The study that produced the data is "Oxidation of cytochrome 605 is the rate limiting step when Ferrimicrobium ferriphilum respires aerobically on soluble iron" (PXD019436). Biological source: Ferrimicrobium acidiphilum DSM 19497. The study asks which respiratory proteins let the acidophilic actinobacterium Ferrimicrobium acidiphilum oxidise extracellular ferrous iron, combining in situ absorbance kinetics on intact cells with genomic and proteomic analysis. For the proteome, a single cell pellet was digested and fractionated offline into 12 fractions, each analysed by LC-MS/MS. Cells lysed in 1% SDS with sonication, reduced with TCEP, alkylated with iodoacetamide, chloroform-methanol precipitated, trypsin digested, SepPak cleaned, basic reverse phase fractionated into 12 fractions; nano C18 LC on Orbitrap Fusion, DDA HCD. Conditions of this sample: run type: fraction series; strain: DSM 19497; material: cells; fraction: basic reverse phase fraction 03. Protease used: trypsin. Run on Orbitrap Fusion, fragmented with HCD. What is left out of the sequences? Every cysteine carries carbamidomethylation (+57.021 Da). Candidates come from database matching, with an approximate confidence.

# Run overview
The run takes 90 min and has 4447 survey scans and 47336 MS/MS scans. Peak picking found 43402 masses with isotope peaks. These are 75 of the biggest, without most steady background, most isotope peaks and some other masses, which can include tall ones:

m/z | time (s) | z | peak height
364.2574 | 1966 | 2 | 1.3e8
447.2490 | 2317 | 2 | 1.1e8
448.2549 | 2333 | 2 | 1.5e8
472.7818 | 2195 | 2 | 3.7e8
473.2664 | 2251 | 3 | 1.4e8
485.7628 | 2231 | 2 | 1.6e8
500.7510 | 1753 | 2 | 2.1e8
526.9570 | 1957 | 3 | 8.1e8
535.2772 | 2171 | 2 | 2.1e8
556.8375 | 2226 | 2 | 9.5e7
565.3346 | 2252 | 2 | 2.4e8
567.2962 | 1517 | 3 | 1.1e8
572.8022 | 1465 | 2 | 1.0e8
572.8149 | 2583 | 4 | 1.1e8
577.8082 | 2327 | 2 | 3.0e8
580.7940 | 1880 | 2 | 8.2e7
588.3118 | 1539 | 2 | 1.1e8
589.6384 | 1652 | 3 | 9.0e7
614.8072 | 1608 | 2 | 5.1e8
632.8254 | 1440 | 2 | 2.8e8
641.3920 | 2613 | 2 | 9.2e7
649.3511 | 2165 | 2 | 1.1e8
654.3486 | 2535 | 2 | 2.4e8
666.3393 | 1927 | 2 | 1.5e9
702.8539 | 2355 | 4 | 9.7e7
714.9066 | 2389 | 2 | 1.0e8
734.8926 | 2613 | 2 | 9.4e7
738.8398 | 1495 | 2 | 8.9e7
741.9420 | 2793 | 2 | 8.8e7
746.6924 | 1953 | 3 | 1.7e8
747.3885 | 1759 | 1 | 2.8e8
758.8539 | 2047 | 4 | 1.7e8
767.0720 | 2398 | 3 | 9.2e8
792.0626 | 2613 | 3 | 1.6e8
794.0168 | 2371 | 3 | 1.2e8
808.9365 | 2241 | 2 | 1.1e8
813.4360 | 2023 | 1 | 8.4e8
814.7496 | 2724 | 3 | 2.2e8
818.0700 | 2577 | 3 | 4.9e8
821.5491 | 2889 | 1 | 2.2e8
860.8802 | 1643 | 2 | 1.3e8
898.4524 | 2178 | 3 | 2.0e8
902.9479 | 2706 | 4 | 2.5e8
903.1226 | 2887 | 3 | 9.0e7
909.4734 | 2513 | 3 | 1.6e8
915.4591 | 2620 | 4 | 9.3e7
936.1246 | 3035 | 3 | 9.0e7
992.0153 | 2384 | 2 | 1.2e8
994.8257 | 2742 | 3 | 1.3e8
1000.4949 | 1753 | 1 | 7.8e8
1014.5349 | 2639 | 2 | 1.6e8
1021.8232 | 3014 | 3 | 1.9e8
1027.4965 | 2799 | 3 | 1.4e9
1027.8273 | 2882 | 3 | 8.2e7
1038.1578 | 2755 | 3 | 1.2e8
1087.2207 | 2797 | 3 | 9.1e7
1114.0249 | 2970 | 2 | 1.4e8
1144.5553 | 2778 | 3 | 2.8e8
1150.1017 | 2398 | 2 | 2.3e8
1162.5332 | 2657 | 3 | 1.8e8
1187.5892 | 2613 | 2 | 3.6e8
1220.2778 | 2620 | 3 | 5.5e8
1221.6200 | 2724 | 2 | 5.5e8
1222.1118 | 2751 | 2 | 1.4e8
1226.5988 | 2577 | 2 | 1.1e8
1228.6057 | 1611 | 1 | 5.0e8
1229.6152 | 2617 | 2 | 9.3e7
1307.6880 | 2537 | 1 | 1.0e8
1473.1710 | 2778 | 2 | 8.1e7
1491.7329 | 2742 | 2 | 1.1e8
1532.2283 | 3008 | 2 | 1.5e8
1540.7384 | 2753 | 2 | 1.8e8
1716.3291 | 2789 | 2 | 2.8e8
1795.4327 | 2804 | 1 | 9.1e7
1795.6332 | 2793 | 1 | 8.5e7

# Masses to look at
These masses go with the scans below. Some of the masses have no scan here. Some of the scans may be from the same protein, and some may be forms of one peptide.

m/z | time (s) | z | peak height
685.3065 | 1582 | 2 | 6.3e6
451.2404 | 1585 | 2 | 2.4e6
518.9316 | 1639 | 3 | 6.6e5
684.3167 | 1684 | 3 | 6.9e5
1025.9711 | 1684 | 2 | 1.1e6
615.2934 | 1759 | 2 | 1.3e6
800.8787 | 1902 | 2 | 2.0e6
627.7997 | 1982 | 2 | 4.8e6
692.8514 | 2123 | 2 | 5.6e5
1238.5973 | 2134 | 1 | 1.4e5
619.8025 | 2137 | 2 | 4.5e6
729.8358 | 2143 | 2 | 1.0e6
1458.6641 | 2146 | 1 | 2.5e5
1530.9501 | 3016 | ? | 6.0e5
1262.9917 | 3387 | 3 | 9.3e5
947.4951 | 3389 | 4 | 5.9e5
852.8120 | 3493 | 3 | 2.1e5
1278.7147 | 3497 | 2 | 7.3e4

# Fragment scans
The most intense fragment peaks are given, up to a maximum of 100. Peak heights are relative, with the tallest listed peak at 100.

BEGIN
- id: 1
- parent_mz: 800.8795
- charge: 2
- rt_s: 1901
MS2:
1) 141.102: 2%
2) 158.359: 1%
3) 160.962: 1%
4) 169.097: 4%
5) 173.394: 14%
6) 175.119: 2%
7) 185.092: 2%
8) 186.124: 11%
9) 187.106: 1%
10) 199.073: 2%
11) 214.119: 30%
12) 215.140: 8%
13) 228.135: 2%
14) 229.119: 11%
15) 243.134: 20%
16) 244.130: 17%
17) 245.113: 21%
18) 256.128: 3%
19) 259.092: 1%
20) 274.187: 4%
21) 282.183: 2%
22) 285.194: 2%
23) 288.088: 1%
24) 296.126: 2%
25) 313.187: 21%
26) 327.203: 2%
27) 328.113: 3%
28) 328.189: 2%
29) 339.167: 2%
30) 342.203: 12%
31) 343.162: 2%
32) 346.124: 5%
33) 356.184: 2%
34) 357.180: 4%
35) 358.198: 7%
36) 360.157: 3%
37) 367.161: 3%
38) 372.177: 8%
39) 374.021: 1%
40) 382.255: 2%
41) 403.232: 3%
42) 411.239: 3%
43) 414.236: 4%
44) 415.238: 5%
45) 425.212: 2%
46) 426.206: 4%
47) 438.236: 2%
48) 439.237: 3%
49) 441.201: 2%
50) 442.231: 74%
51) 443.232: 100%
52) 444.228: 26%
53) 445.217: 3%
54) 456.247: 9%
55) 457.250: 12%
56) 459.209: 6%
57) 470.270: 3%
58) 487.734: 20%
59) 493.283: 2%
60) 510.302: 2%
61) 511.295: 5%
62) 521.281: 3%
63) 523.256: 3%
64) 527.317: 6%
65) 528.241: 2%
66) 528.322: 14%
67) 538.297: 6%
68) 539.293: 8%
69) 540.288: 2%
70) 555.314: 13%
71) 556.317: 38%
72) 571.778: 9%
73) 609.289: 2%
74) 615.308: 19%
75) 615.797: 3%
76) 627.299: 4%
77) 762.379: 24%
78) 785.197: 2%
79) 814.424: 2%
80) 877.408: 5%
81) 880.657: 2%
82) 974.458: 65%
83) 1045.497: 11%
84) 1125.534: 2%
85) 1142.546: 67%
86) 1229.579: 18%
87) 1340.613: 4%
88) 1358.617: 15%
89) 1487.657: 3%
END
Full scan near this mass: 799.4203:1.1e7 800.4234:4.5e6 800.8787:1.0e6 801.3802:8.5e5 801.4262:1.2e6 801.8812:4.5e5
Peak labels: y1 +R 175.119 | y2 +V 274.187 | y3 +E 403.232 | y5 +PD 615.308 | y6 +F 762.379 | y7 +D 877.408 | y8 +P 974.458 | y8++ 487.734 | y9 +A 1045.497 | y9++ 523.256 | y10 +P 1142.546 | y10++ 571.778 | y11 +S 1229.579 | y12 +E 1358.617 | y13 +E 1487.657 | b2 +IE 243.134 | b3 +E 372.177 | b4 +S 459.209 | b6 +PA 627.299 | y12-H2O 1340.613 | b4-H2O 441.201 | b6-H2O 609.289 | a2 215.140 | SPA internal 256.128 | EES-H2O internal 328.113 | EES internal 346.124 | PDF internal 360.157 | PAPDF internal 528.241
Sequence: IEESPAPDFPDEVR
Estimated probability: 99%
Source protein: biotin carboxylase (accA1, A0A0D8FYI1)

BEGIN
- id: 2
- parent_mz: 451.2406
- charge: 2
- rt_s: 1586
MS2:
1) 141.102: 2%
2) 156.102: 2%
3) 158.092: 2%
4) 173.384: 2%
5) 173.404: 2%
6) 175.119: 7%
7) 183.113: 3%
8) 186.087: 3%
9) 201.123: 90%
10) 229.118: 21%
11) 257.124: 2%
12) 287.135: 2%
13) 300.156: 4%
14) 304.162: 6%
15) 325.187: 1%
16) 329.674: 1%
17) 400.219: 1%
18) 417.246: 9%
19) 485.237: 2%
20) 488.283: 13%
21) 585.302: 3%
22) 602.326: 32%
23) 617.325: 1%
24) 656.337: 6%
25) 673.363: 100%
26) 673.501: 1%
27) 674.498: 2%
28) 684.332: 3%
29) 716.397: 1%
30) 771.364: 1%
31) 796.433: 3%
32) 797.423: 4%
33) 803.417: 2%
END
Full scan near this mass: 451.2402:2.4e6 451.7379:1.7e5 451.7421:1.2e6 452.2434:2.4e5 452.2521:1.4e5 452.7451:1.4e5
Peak labels: y1 +R 175.119 | y2 +E 304.162 | y3 +I 417.246 | y4 +A 488.283 | y5 +N 602.326 | y6 +A 673.363 | b2 +DI 229.118 | b3 +A 300.156 | b5 +NA 485.237 | y1-NH3 158.092 | y2-NH3 287.135 | y3-NH3 400.219 | y5-NH3 585.302 | y6-NH3 656.337 | a2 201.123 | AN internal 186.087 | ANA internal 257.124
Sequence: DIANAIER
Estimated probability: 99%
Source protein: Transcription termination factor Rho (rho, A0A0D8FWA6)

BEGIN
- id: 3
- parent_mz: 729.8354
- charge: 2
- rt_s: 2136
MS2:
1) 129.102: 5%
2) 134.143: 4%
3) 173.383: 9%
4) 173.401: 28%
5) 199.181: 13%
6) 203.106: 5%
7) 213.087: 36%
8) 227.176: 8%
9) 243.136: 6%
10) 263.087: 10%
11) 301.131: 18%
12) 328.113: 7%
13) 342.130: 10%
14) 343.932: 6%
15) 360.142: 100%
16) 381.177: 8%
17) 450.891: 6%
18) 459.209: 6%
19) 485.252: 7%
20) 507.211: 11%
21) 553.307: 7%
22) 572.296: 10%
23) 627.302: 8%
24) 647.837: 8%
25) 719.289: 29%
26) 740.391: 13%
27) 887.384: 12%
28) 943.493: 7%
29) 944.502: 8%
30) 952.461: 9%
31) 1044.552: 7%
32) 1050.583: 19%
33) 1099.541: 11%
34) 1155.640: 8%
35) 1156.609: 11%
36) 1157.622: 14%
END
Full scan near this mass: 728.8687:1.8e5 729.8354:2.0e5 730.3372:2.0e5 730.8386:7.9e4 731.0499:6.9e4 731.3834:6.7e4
Peak labels: y2 +DE 263.087 | y3 +P 360.142 | y4 +F 507.211 | y6 +PD 719.289 | y8 +PA 887.384 | b2 +LI 227.176 | b4 +EE 485.252 | b5 +S 572.296 | b7 +PA 740.391 | b9 +PD 952.461 | b10 +F 1099.541 | y3-H2O 342.130 | a2 199.181 | PD internal 213.087 | IE internal 243.136 | PAPD internal 381.177 | IEES internal 459.209
Sequence: LIEESPAPDFPDE
Estimated probability: 99%
Source protein: biotin carboxylase (accA1, A0A0D8FYI1)

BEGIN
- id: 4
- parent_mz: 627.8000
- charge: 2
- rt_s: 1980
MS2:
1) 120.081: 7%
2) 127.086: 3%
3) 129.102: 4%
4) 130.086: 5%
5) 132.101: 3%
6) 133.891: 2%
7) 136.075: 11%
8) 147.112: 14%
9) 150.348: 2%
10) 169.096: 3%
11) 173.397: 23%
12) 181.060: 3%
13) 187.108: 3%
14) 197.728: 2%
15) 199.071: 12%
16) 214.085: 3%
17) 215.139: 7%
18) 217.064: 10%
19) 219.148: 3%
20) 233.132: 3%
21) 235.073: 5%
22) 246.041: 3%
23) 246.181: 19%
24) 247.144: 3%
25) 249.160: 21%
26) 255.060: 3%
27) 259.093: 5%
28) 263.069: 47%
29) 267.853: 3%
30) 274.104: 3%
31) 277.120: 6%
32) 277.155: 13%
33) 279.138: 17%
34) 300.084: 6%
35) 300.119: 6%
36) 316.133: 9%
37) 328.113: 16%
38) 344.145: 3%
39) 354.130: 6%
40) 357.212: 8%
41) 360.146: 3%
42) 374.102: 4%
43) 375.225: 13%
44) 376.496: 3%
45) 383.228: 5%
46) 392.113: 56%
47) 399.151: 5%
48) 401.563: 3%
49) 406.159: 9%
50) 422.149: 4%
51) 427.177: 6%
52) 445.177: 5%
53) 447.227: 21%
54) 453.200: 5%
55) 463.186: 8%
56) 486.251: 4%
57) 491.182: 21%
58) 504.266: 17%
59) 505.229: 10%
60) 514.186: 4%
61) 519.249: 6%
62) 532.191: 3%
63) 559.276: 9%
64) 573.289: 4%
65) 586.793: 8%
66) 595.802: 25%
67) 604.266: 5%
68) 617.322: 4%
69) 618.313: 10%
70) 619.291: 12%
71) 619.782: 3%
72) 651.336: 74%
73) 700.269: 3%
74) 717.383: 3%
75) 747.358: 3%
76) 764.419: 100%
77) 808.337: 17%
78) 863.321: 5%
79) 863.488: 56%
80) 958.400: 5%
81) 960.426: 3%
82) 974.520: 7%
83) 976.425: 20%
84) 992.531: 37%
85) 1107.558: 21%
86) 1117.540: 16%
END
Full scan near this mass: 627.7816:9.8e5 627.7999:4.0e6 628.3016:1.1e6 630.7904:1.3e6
Peak labels: y1 +K 147.112 | y2 +V 246.181 | y3 +E 375.225 | y4 +E 504.266 | y5 +F 651.336 | y6 +I 764.419 | y7 +V 863.488 | y8 +E 992.531 | y9 +D 1107.558 | b2 +M[Oxidation]D 263.069 | b3 +E 392.113 | b4 +V 491.182 | b5 +I 604.266 | y1-H2O 129.102 | y1-NH3 130.086 | y3-H2O 357.212 | y8-H2O 974.520 | b2-CH4SO 199.071 | b3-CH4SO 328.113 | b3-H2O 374.102 | a2 235.073 | a4 463.186 | p-CH4SO++ 595.802 | p-NH3++ 619.291 | EE internal 259.093 | FE internal 277.120 | DEV internal 344.145 | FEE internal 406.159 | FEEV internal 505.229 | IFEE internal 519.249 | imm(F) 120.081
Sequence: M[Oxidation]DEVIFEEVK
Estimated probability: 99%
Source protein: Transcription termination factor Rho (rho, A0A0D8FWA6)

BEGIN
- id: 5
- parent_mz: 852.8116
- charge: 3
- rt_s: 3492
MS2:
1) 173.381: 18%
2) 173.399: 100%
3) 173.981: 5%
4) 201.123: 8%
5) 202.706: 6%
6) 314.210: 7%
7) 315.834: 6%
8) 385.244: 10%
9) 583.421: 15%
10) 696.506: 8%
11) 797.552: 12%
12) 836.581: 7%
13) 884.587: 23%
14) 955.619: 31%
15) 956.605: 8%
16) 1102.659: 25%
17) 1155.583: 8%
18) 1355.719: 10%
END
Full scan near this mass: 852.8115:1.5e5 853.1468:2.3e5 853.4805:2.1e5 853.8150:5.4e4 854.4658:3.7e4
Peak labels: y5 583.421 | y6 +L 696.506 | y7 +T 797.552 | y8 +S 884.587 | y9 +A 955.619 | y10 +M[Oxidation] 1102.659 | b2 +SL 201.123 | b3 +L 314.210 | b4 +A 385.244 | b13 1355.719
Sequence: SLLALSVQALDDEVM[Oxidation]ASTLPILLK
Estimated probability: 90%
Source protein: Replication factor C large subunit (FEAC_00500, A0A0D8FXW2)

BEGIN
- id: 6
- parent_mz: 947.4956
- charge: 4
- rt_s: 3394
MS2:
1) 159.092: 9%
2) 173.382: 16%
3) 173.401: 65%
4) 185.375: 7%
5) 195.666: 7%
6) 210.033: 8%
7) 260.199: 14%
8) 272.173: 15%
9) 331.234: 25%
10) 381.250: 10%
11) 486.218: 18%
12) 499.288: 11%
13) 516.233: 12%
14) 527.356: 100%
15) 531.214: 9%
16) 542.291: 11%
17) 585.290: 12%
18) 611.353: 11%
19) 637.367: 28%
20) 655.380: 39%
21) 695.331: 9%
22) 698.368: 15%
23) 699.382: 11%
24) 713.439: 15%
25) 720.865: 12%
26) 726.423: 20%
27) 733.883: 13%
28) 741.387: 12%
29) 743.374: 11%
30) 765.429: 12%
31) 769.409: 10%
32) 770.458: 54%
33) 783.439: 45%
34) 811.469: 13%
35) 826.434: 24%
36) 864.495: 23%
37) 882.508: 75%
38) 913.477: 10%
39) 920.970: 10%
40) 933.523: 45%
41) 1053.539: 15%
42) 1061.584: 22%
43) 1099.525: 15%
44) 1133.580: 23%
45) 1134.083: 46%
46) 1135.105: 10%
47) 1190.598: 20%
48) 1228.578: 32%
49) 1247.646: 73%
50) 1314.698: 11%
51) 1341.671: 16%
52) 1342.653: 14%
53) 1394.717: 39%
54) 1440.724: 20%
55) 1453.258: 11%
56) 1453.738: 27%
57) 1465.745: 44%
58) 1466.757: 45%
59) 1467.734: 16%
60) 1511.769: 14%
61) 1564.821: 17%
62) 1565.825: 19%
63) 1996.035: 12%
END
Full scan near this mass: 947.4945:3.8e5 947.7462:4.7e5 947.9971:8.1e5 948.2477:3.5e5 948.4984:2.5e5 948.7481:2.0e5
Peak labels: y2 +IK 260.199 | y3 +A 331.234 | y5 +PV 527.356 | y6 +W 713.439 | y7 +G 770.458 | y8 +Y 933.523 | y9 +Q 1061.584 | y11 +GE 1247.646 | y12 +F 1394.717 | y13 +A 1465.745 | y14 +V 1564.821 | y27++ 1453.258 | b6 499.288 | b8 +GV 655.380 | b9 +A 726.423 | b10 +G 783.439 | b11 +V 882.508 | b8-H2O 637.367 | b10-H2O 765.429 | b11-H2O 864.495 | PVAI internal 381.250 | PGTTE internal 486.218 | PGTTEV internal 585.290 | imm(W) 159.092 | y13 isotope 1466.757 | y14 isotope 1565.825
Sequence: IAATAAGVAGVPGTTEVLQSADEIVAFGEQYGWPVAIK
Estimated probability: 90%
Source protein: biotin carboxylase (accA1, A0A0D8FYI1)

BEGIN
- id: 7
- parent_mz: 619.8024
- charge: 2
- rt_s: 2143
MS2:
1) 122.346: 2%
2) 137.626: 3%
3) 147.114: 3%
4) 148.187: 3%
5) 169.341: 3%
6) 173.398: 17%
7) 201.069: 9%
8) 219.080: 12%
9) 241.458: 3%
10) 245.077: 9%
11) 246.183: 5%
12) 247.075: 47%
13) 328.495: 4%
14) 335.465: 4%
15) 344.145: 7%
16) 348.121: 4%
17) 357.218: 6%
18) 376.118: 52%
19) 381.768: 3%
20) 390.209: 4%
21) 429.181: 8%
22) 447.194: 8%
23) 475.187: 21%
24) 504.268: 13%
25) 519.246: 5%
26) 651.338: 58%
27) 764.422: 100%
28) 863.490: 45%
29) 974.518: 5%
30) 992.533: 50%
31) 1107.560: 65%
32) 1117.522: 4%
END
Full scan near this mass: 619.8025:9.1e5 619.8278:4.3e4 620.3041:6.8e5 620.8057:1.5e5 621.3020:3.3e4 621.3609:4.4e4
Relative to scan 4, this peptide measures about 16.00 Da lighter. Shared peaks include that scan's y1, y2, y4, y5, y6, y7, y8 and y9. Moved by the same mass: that scan's b2 to 247.075, b3 to 376.118, b4 to 475.187.
Peak labels: y1 +K 147.114 | y2 +V 246.183 | y4 +EE 504.268 | y5 +F 651.338 | y6 +I 764.422 | y7 +V 863.490 | y8 +E 992.533 | y9 +D 1107.560 | b2 +MD 247.075 | b3 +E 376.118 | b4 +V 475.187 | y3-H2O 357.218 | y8-H2O 974.518 | a2 219.080 | a3 348.121 | a4 447.194 | DE internal 245.077 | DEV internal 344.145 | IFEE internal 519.246
Sequence: MDEVIFEEVK
Estimated probability: 99%
Source protein: Transcription termination factor Rho (rho, A0A0D8FWA6)

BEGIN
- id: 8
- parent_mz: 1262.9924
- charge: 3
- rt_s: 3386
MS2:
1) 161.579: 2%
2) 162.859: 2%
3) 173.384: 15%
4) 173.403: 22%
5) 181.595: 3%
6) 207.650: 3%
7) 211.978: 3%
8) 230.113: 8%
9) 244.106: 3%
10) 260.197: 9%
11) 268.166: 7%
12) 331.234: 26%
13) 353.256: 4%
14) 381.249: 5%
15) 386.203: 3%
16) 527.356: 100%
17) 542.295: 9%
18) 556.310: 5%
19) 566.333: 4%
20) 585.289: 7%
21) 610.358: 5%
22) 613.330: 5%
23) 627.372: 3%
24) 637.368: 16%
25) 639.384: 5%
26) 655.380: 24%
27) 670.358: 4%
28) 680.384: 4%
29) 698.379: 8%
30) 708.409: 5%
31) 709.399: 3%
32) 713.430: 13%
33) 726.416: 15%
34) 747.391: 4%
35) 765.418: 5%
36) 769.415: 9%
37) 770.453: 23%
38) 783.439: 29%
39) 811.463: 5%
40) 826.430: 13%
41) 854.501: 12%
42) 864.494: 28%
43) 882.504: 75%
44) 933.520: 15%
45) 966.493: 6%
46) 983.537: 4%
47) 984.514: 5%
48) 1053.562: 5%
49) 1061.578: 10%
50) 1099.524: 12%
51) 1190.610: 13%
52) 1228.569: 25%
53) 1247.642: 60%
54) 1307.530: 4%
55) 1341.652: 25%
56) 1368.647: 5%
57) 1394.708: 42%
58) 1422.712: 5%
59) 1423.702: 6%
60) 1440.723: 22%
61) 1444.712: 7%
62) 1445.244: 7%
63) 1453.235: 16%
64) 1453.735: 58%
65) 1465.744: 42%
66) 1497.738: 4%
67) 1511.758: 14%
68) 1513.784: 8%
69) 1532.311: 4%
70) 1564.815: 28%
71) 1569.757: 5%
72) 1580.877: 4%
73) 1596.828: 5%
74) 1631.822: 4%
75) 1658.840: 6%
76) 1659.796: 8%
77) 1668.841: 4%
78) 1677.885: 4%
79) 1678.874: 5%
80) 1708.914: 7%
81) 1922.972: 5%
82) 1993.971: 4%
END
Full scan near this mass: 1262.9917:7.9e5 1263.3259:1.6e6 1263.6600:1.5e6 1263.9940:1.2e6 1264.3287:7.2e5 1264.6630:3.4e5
Same neutral mass as scan 6, in a different charge state and at about the same time. Recurring here: that scan's y7, y8, y9, y11, y12, y13, y14 and y27++.
Peak labels: y2 +IK 260.197 | y3 +A 331.234 | y5 +PV 527.356 | y6 +W 713.430 | y7 +G 770.453 | y8 +Y 933.520 | y9 +Q 1061.578 | y10 +E 1190.610 | y11 +G 1247.642 | y12 +F 1394.708 | y13 +A 1465.744 | y14 +V 1564.815 | y15 +I 1677.885 | y27++ 1453.235 | b7 556.310 | b8 +V 655.380 | b9 +A 726.416 | b10 +G 783.439 | b11 +V 882.504 | y27-NH3++ 1444.712 | b8-H2O 637.368 | b9-H2O 708.409 | b10-H2O 765.418 | b11-H2O 864.494 | GW internal 244.106 | PVA internal 268.166 | PVAI internal 381.249 | PGTTEV internal 585.289
Sequence: IAATAAGVAGVPGTTEVLQSADEIVAFGEQYGWPVAIK
Estimated probability: 90%
Source protein: biotin carboxylase (accA1, A0A0D8FYI1)

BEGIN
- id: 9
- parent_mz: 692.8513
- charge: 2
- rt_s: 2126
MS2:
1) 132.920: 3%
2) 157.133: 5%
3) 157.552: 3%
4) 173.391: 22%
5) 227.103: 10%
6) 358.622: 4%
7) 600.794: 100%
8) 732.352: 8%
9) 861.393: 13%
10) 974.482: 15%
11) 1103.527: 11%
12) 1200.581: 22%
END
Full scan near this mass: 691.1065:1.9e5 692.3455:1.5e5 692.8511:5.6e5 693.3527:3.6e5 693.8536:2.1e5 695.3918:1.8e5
Peak labels: y6 732.352 | y7 +E 861.393 | y8 +I 974.482 | y9 +E 1103.527 | y10 +P 1200.581 | y10++ 600.794 | a2 157.133 | PE internal 227.103
Sequence: AIPEIEEELADR
Estimated probability: 90%
Source protein: Replication factor C large subunit (FEAC_00500, A0A0D8FXW2)

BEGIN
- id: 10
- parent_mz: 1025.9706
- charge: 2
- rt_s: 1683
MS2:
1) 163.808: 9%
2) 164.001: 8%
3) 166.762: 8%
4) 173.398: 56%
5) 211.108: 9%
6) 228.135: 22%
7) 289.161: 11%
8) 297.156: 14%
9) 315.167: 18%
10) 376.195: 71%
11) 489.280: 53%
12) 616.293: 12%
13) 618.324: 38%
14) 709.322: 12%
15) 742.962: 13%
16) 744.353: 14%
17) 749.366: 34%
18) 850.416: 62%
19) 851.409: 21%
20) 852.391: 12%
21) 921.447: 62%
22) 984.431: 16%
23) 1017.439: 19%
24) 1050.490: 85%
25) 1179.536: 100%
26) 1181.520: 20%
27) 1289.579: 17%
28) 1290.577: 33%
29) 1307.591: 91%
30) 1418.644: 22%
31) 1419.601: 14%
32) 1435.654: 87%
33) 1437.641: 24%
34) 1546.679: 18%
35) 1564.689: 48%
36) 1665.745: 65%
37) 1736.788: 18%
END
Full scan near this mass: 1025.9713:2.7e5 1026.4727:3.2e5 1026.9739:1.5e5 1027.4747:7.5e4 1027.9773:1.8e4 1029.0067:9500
Peak labels: y2 +NR 289.161 | y3 +S 376.195 | y4 +I 489.280 | y5 +E 618.324 | y6 +M 749.366 | y7 +T 850.416 | y8 +A 921.447 | y9 +E 1050.490 | y10 +E 1179.536 | y11 +Q 1307.591 | y12 +Q 1435.654 | y13 +E 1564.689 | y14 +T 1665.745 | y15 +A 1736.788 | b2 +IN 228.135 | b3 +S 315.167 | b6 +ATE 616.293 | b7 +Q 744.353 | y11-H2O 1289.579 | y11-NH3 1290.577 | y12-H2O++ 709.322 | y13-H2O 1546.679 | b2-NH3 211.108 | b3-H2O 297.156 | b9-NH3 984.431
Sequence: INSATEQQEEATMEISNR
Estimated probability: 99%
Source protein: Methyl-accepting chemotaxis protein PctA (pctA, A0A0D8FRX0)

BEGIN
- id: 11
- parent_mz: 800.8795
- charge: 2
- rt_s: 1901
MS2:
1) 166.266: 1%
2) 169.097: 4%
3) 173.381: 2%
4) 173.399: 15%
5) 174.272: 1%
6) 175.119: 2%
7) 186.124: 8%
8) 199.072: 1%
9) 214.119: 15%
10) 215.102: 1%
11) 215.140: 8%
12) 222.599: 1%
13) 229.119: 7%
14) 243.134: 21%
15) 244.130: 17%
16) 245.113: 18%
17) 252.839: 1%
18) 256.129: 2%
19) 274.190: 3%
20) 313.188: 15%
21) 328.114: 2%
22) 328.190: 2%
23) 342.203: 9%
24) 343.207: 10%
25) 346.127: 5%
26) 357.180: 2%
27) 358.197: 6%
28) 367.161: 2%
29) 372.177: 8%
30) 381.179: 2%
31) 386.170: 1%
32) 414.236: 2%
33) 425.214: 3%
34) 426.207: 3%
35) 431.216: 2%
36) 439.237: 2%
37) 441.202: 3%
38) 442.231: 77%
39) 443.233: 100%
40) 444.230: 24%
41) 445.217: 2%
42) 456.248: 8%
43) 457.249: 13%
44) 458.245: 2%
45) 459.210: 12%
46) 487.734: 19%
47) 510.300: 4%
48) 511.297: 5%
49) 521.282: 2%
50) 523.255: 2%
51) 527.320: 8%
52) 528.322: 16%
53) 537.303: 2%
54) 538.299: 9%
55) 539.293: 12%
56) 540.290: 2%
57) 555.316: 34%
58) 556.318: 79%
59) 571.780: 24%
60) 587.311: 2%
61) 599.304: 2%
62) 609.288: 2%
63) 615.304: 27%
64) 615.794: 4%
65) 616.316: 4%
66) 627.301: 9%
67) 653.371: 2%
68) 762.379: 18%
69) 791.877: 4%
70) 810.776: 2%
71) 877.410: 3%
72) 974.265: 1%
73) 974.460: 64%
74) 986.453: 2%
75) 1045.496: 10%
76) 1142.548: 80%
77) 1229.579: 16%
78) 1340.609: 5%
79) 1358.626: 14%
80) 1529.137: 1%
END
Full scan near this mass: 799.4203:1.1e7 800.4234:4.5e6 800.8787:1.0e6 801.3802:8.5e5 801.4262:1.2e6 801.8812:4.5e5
Same precursor as scan 1 and at about the same time. Recurring here: scan 1's y8, y8++, y9, y9++, y10, y10++, y11 and y12.
Peak labels: y1 +R 175.119 | y2 +V 274.190 | y5 +PDE 615.304 | y6 +F 762.379 | y7 +D 877.410 | y8 +P 974.460 | y8++ 487.734 | y9 +A 1045.496 | y9++ 523.255 | y10 +P 1142.548 | y10++ 571.780 | y11 +S 1229.579 | y12 +E 1358.626 | b2 +IE 243.134 | b3 +E 372.177 | b4 +S 459.210 | b6 +PA 627.301 | b9 +PDF 986.453 | y12-H2O 1340.609 | b4-H2O 441.202 | b6-H2O 609.288 | a2 215.140 | a4 431.216 | a6 599.304 | p-H2O++ 791.877 | SPA internal 256.129 | EES-H2O internal 328.114 | EES internal 346.127 | PAPD internal 381.179
Sequence: IEESPAPDFPDEVR
Estimated probability: 99%
Source protein: biotin carboxylase (accA1, A0A0D8FYI1)

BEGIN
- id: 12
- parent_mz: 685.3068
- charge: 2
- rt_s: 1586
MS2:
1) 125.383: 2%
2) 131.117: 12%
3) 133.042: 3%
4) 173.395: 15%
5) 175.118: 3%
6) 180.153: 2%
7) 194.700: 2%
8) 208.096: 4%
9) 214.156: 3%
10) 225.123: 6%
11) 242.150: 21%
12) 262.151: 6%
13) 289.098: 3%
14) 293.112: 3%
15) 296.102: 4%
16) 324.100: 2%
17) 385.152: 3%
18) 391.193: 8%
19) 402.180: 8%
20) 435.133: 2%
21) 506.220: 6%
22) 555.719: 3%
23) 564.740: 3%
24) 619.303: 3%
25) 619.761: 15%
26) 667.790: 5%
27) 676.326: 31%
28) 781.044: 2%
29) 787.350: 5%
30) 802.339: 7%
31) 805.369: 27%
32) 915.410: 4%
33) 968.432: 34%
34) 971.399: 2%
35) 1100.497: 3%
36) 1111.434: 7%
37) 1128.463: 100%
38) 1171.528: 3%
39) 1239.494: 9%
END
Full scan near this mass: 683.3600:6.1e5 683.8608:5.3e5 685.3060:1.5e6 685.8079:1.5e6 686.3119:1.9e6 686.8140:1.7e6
Peak labels: y1 +R 175.118 | y2 +S 262.151 | y3 +E 391.193 | y4 +D 506.220 | y5 +L 619.303 | y6 +G 676.326 | y7 +E 805.369 | y8 +Y 968.432 | y9 +C 1128.463 | y9++ 564.740 | b2 +LQ 242.150 | b3 +C 402.180 | y9-NH3 1111.434 | y10-NH3 1239.494 | y10-H2O++ 619.761 | b2-NH3 225.123 | b3-NH3 385.152 | a2 214.156 | QC internal 289.098 | YE internal 293.112 | CY internal 324.100 | imm(C(cam)) 133.042
Sequence: LQCYEGLDESR
Estimated probability: 99%
Source protein: Replication factor C large subunit (FEAC_00500, A0A0D8FXW2)

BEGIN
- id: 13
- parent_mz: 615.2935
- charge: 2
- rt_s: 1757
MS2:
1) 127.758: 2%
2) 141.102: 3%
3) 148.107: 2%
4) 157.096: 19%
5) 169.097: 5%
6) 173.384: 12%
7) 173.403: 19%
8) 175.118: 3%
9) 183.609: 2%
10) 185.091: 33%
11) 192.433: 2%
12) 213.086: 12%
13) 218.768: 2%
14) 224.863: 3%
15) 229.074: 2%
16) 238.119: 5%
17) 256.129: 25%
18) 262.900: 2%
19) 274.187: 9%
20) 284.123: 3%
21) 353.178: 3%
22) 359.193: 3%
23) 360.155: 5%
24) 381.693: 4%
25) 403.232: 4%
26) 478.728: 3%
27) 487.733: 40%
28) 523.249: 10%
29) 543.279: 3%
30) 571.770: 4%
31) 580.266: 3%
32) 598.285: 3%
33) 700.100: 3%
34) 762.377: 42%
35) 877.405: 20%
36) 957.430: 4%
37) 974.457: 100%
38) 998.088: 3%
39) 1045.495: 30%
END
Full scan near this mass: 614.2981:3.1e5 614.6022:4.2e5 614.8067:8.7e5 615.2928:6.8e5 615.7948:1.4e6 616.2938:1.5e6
Compared with scan 1, the neutral mass is about 371.17 Da lighter. Shared peaks include scan 1's y3, y6, y7, y8, y8++, y9, y9++ and y10++. Moved by the same mass: scan 1's b6 to 256.129 (b3 here).
Peak labels: y1 +R 175.118 | y2 +V 274.187 | y3 +E 403.232 | y6 +FPD 762.377 | y6++ 381.693 | y7 +D 877.405 | y8 +P 974.457 | y8++ 487.733 | y9 +A 1045.495 | y9++ 523.249 | y10++ +P 571.770 | b2 +SP 185.091 | b3 +A 256.129 | b4 +P 353.178 | y5-NH3 598.285 | y8-NH3 957.430 | y8-H2O++ 478.728 | b3-H2O 238.119 | a2 157.096 | PA-CO internal 141.102 | PA internal 169.097 | PD internal 213.086 | APD internal 284.123 | PDF internal 360.155
Sequence: SPAPDFPDEVR
Estimated probability: 99%
Source protein: biotin carboxylase (accA1, A0A0D8FYI1)

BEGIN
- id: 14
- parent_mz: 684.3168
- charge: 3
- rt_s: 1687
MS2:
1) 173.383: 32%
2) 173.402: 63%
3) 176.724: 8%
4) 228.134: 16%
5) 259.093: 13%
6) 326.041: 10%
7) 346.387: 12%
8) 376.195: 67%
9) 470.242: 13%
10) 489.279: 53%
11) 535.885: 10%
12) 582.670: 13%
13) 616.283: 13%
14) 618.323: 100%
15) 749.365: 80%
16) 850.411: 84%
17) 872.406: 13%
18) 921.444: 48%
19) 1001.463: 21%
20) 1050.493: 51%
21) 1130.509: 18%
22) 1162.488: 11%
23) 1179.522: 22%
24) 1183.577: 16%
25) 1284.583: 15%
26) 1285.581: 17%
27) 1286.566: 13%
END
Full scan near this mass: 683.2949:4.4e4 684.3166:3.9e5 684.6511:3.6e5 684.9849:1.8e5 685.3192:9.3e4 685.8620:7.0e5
The same neutral mass as scan 10, at another charge and at about the same time. The peaks in common include scan 10's y3, y4, y5, y6, y7, y8, y9 and y10.
Peak labels: y3 +SNR 376.195 | y4 +I 489.279 | y5 +E 618.323 | y6 +M 749.365 | y7 +T 850.411 | y8 +A 921.444 | y9 +E 1050.493 | y10 +E 1179.522 | b2 +IN 228.134 | b6 616.283 | b8 +QQ 872.406 | b9 +E 1001.463 | b10 +E 1130.509 | y10-NH3 1162.488 | b12-H2O 1284.583 | EE internal 259.093 | b12-H2O isotope 1285.581
Sequence: INSATEQQEEATMEISNR
Estimated probability: 99%
Source protein: Methyl-accepting chemotaxis protein PctA (pctA, A0A0D8FRX0)

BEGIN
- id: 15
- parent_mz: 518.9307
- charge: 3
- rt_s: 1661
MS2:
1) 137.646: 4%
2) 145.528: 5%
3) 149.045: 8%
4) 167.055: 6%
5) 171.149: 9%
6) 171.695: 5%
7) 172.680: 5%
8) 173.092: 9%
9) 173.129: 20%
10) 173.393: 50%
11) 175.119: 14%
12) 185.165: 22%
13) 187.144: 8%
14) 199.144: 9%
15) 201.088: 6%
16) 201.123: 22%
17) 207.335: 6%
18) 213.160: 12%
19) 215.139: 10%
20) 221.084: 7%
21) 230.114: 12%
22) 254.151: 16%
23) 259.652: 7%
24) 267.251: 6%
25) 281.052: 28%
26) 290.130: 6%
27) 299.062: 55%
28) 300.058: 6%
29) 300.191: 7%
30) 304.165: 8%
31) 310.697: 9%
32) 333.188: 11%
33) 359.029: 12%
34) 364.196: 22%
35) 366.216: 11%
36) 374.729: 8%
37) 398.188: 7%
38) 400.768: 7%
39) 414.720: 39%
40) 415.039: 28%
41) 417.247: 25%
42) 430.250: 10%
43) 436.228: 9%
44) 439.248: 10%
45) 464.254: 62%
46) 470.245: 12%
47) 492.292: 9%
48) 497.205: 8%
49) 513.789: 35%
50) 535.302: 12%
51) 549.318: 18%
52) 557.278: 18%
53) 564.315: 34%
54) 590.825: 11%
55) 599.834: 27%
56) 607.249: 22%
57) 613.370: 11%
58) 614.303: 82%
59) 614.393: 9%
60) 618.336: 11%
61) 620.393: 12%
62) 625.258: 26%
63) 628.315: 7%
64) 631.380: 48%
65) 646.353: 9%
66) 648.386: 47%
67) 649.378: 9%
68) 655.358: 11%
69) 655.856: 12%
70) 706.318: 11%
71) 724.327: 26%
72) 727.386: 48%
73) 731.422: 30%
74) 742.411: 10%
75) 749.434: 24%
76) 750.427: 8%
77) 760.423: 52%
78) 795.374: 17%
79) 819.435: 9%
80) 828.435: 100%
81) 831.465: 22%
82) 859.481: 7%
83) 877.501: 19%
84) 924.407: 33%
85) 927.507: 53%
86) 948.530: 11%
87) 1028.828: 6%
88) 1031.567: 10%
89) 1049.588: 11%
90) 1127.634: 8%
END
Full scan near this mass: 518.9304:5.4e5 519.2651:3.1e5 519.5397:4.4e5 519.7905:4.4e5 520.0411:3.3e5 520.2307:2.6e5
Peak labels: y1 +R 175.119 | y2 +E 304.165 | y3 +I 417.247 | y4++ +T 259.652 | y5 +L 631.380 | y6 +E 760.423 | y7 +A 831.465 | b4 497.205 | b5 +Q 625.258 | b6 +V 724.327 | b7 +A 795.374 | b7++ 398.188 | b8 +E 924.407 | y5-H2O 613.370 | y6-H2O 742.411 | b5-H2O 607.249 | b6-H2O 706.318
Sequence: EEHTQVAELTIER
Estimated probability: 99%
Source protein: Transcription termination factor Rho (rho, A0A0D8FWA6)

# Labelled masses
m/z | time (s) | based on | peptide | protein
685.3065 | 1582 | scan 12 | LQCYEGLDESR | Replication factor C large subunit (A0A0D8FXW2)
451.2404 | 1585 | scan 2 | DIANAIER | rho
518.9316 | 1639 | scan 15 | EEHTQVAELTIER | rho
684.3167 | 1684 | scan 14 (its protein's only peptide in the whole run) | INSATEQQEEATMEISNR | pctA (rests on one peptide)
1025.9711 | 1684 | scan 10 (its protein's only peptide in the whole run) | INSATEQQEEATMEISNR | pctA (rests on one peptide)
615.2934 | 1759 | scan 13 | SPAPDFPDEVR | accA1
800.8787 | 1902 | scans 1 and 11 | IEESPAPDFPDEVR | accA1
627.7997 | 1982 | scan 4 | M[Oxidation]DEVIFEEVK | rho
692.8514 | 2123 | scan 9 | AIPEIEEELADR | Replication factor C large subunit (A0A0D8FXW2)
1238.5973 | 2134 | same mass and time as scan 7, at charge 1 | MDEVIFEEVK | rho
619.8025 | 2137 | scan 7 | MDEVIFEEVK | rho
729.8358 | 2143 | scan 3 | LIEESPAPDFPDE | accA1
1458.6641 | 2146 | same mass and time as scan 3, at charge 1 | LIEESPAPDFPDE | accA1
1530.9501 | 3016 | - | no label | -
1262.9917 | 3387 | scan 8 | IAATAAGVAGVPGTTEVLQSADEIVAFGEQYGWPVAIK | accA1
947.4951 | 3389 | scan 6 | IAATAAGVAGVPGTTEVLQSADEIVAFGEQYGWPVAIK | accA1
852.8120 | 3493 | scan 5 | SLLALSVQALDDEVM[Oxidation]ASTLPILLK | Replication factor C large subunit (A0A0D8FXW2)
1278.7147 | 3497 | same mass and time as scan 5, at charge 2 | SLLALSVQALDDEVM[Oxidation]ASTLPILLK | Replication factor C large subunit (A0A0D8FXW2)

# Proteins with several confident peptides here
- Scans 1, 3, 6, 8, 11 and 13: 4 peptides of biotin carboxylase (accA1, A0A0D8FYI1). These scans cover residues 121-158 and 238-252 of its 589 residues.
- Scans 2, 4, 7 and 15: 3 peptides of Transcription termination factor Rho (rho, A0A0D8FWA6). These scans cover residues 360-367, 407-419 and 497-506 of its 596 residues.
- Scans 5, 9 and 12: 3 peptides of Replication factor C large subunit (FEAC_00500, A0A0D8FXW2). These scans cover residues 66-76, 203-214 and 242-265 of its 281 residues.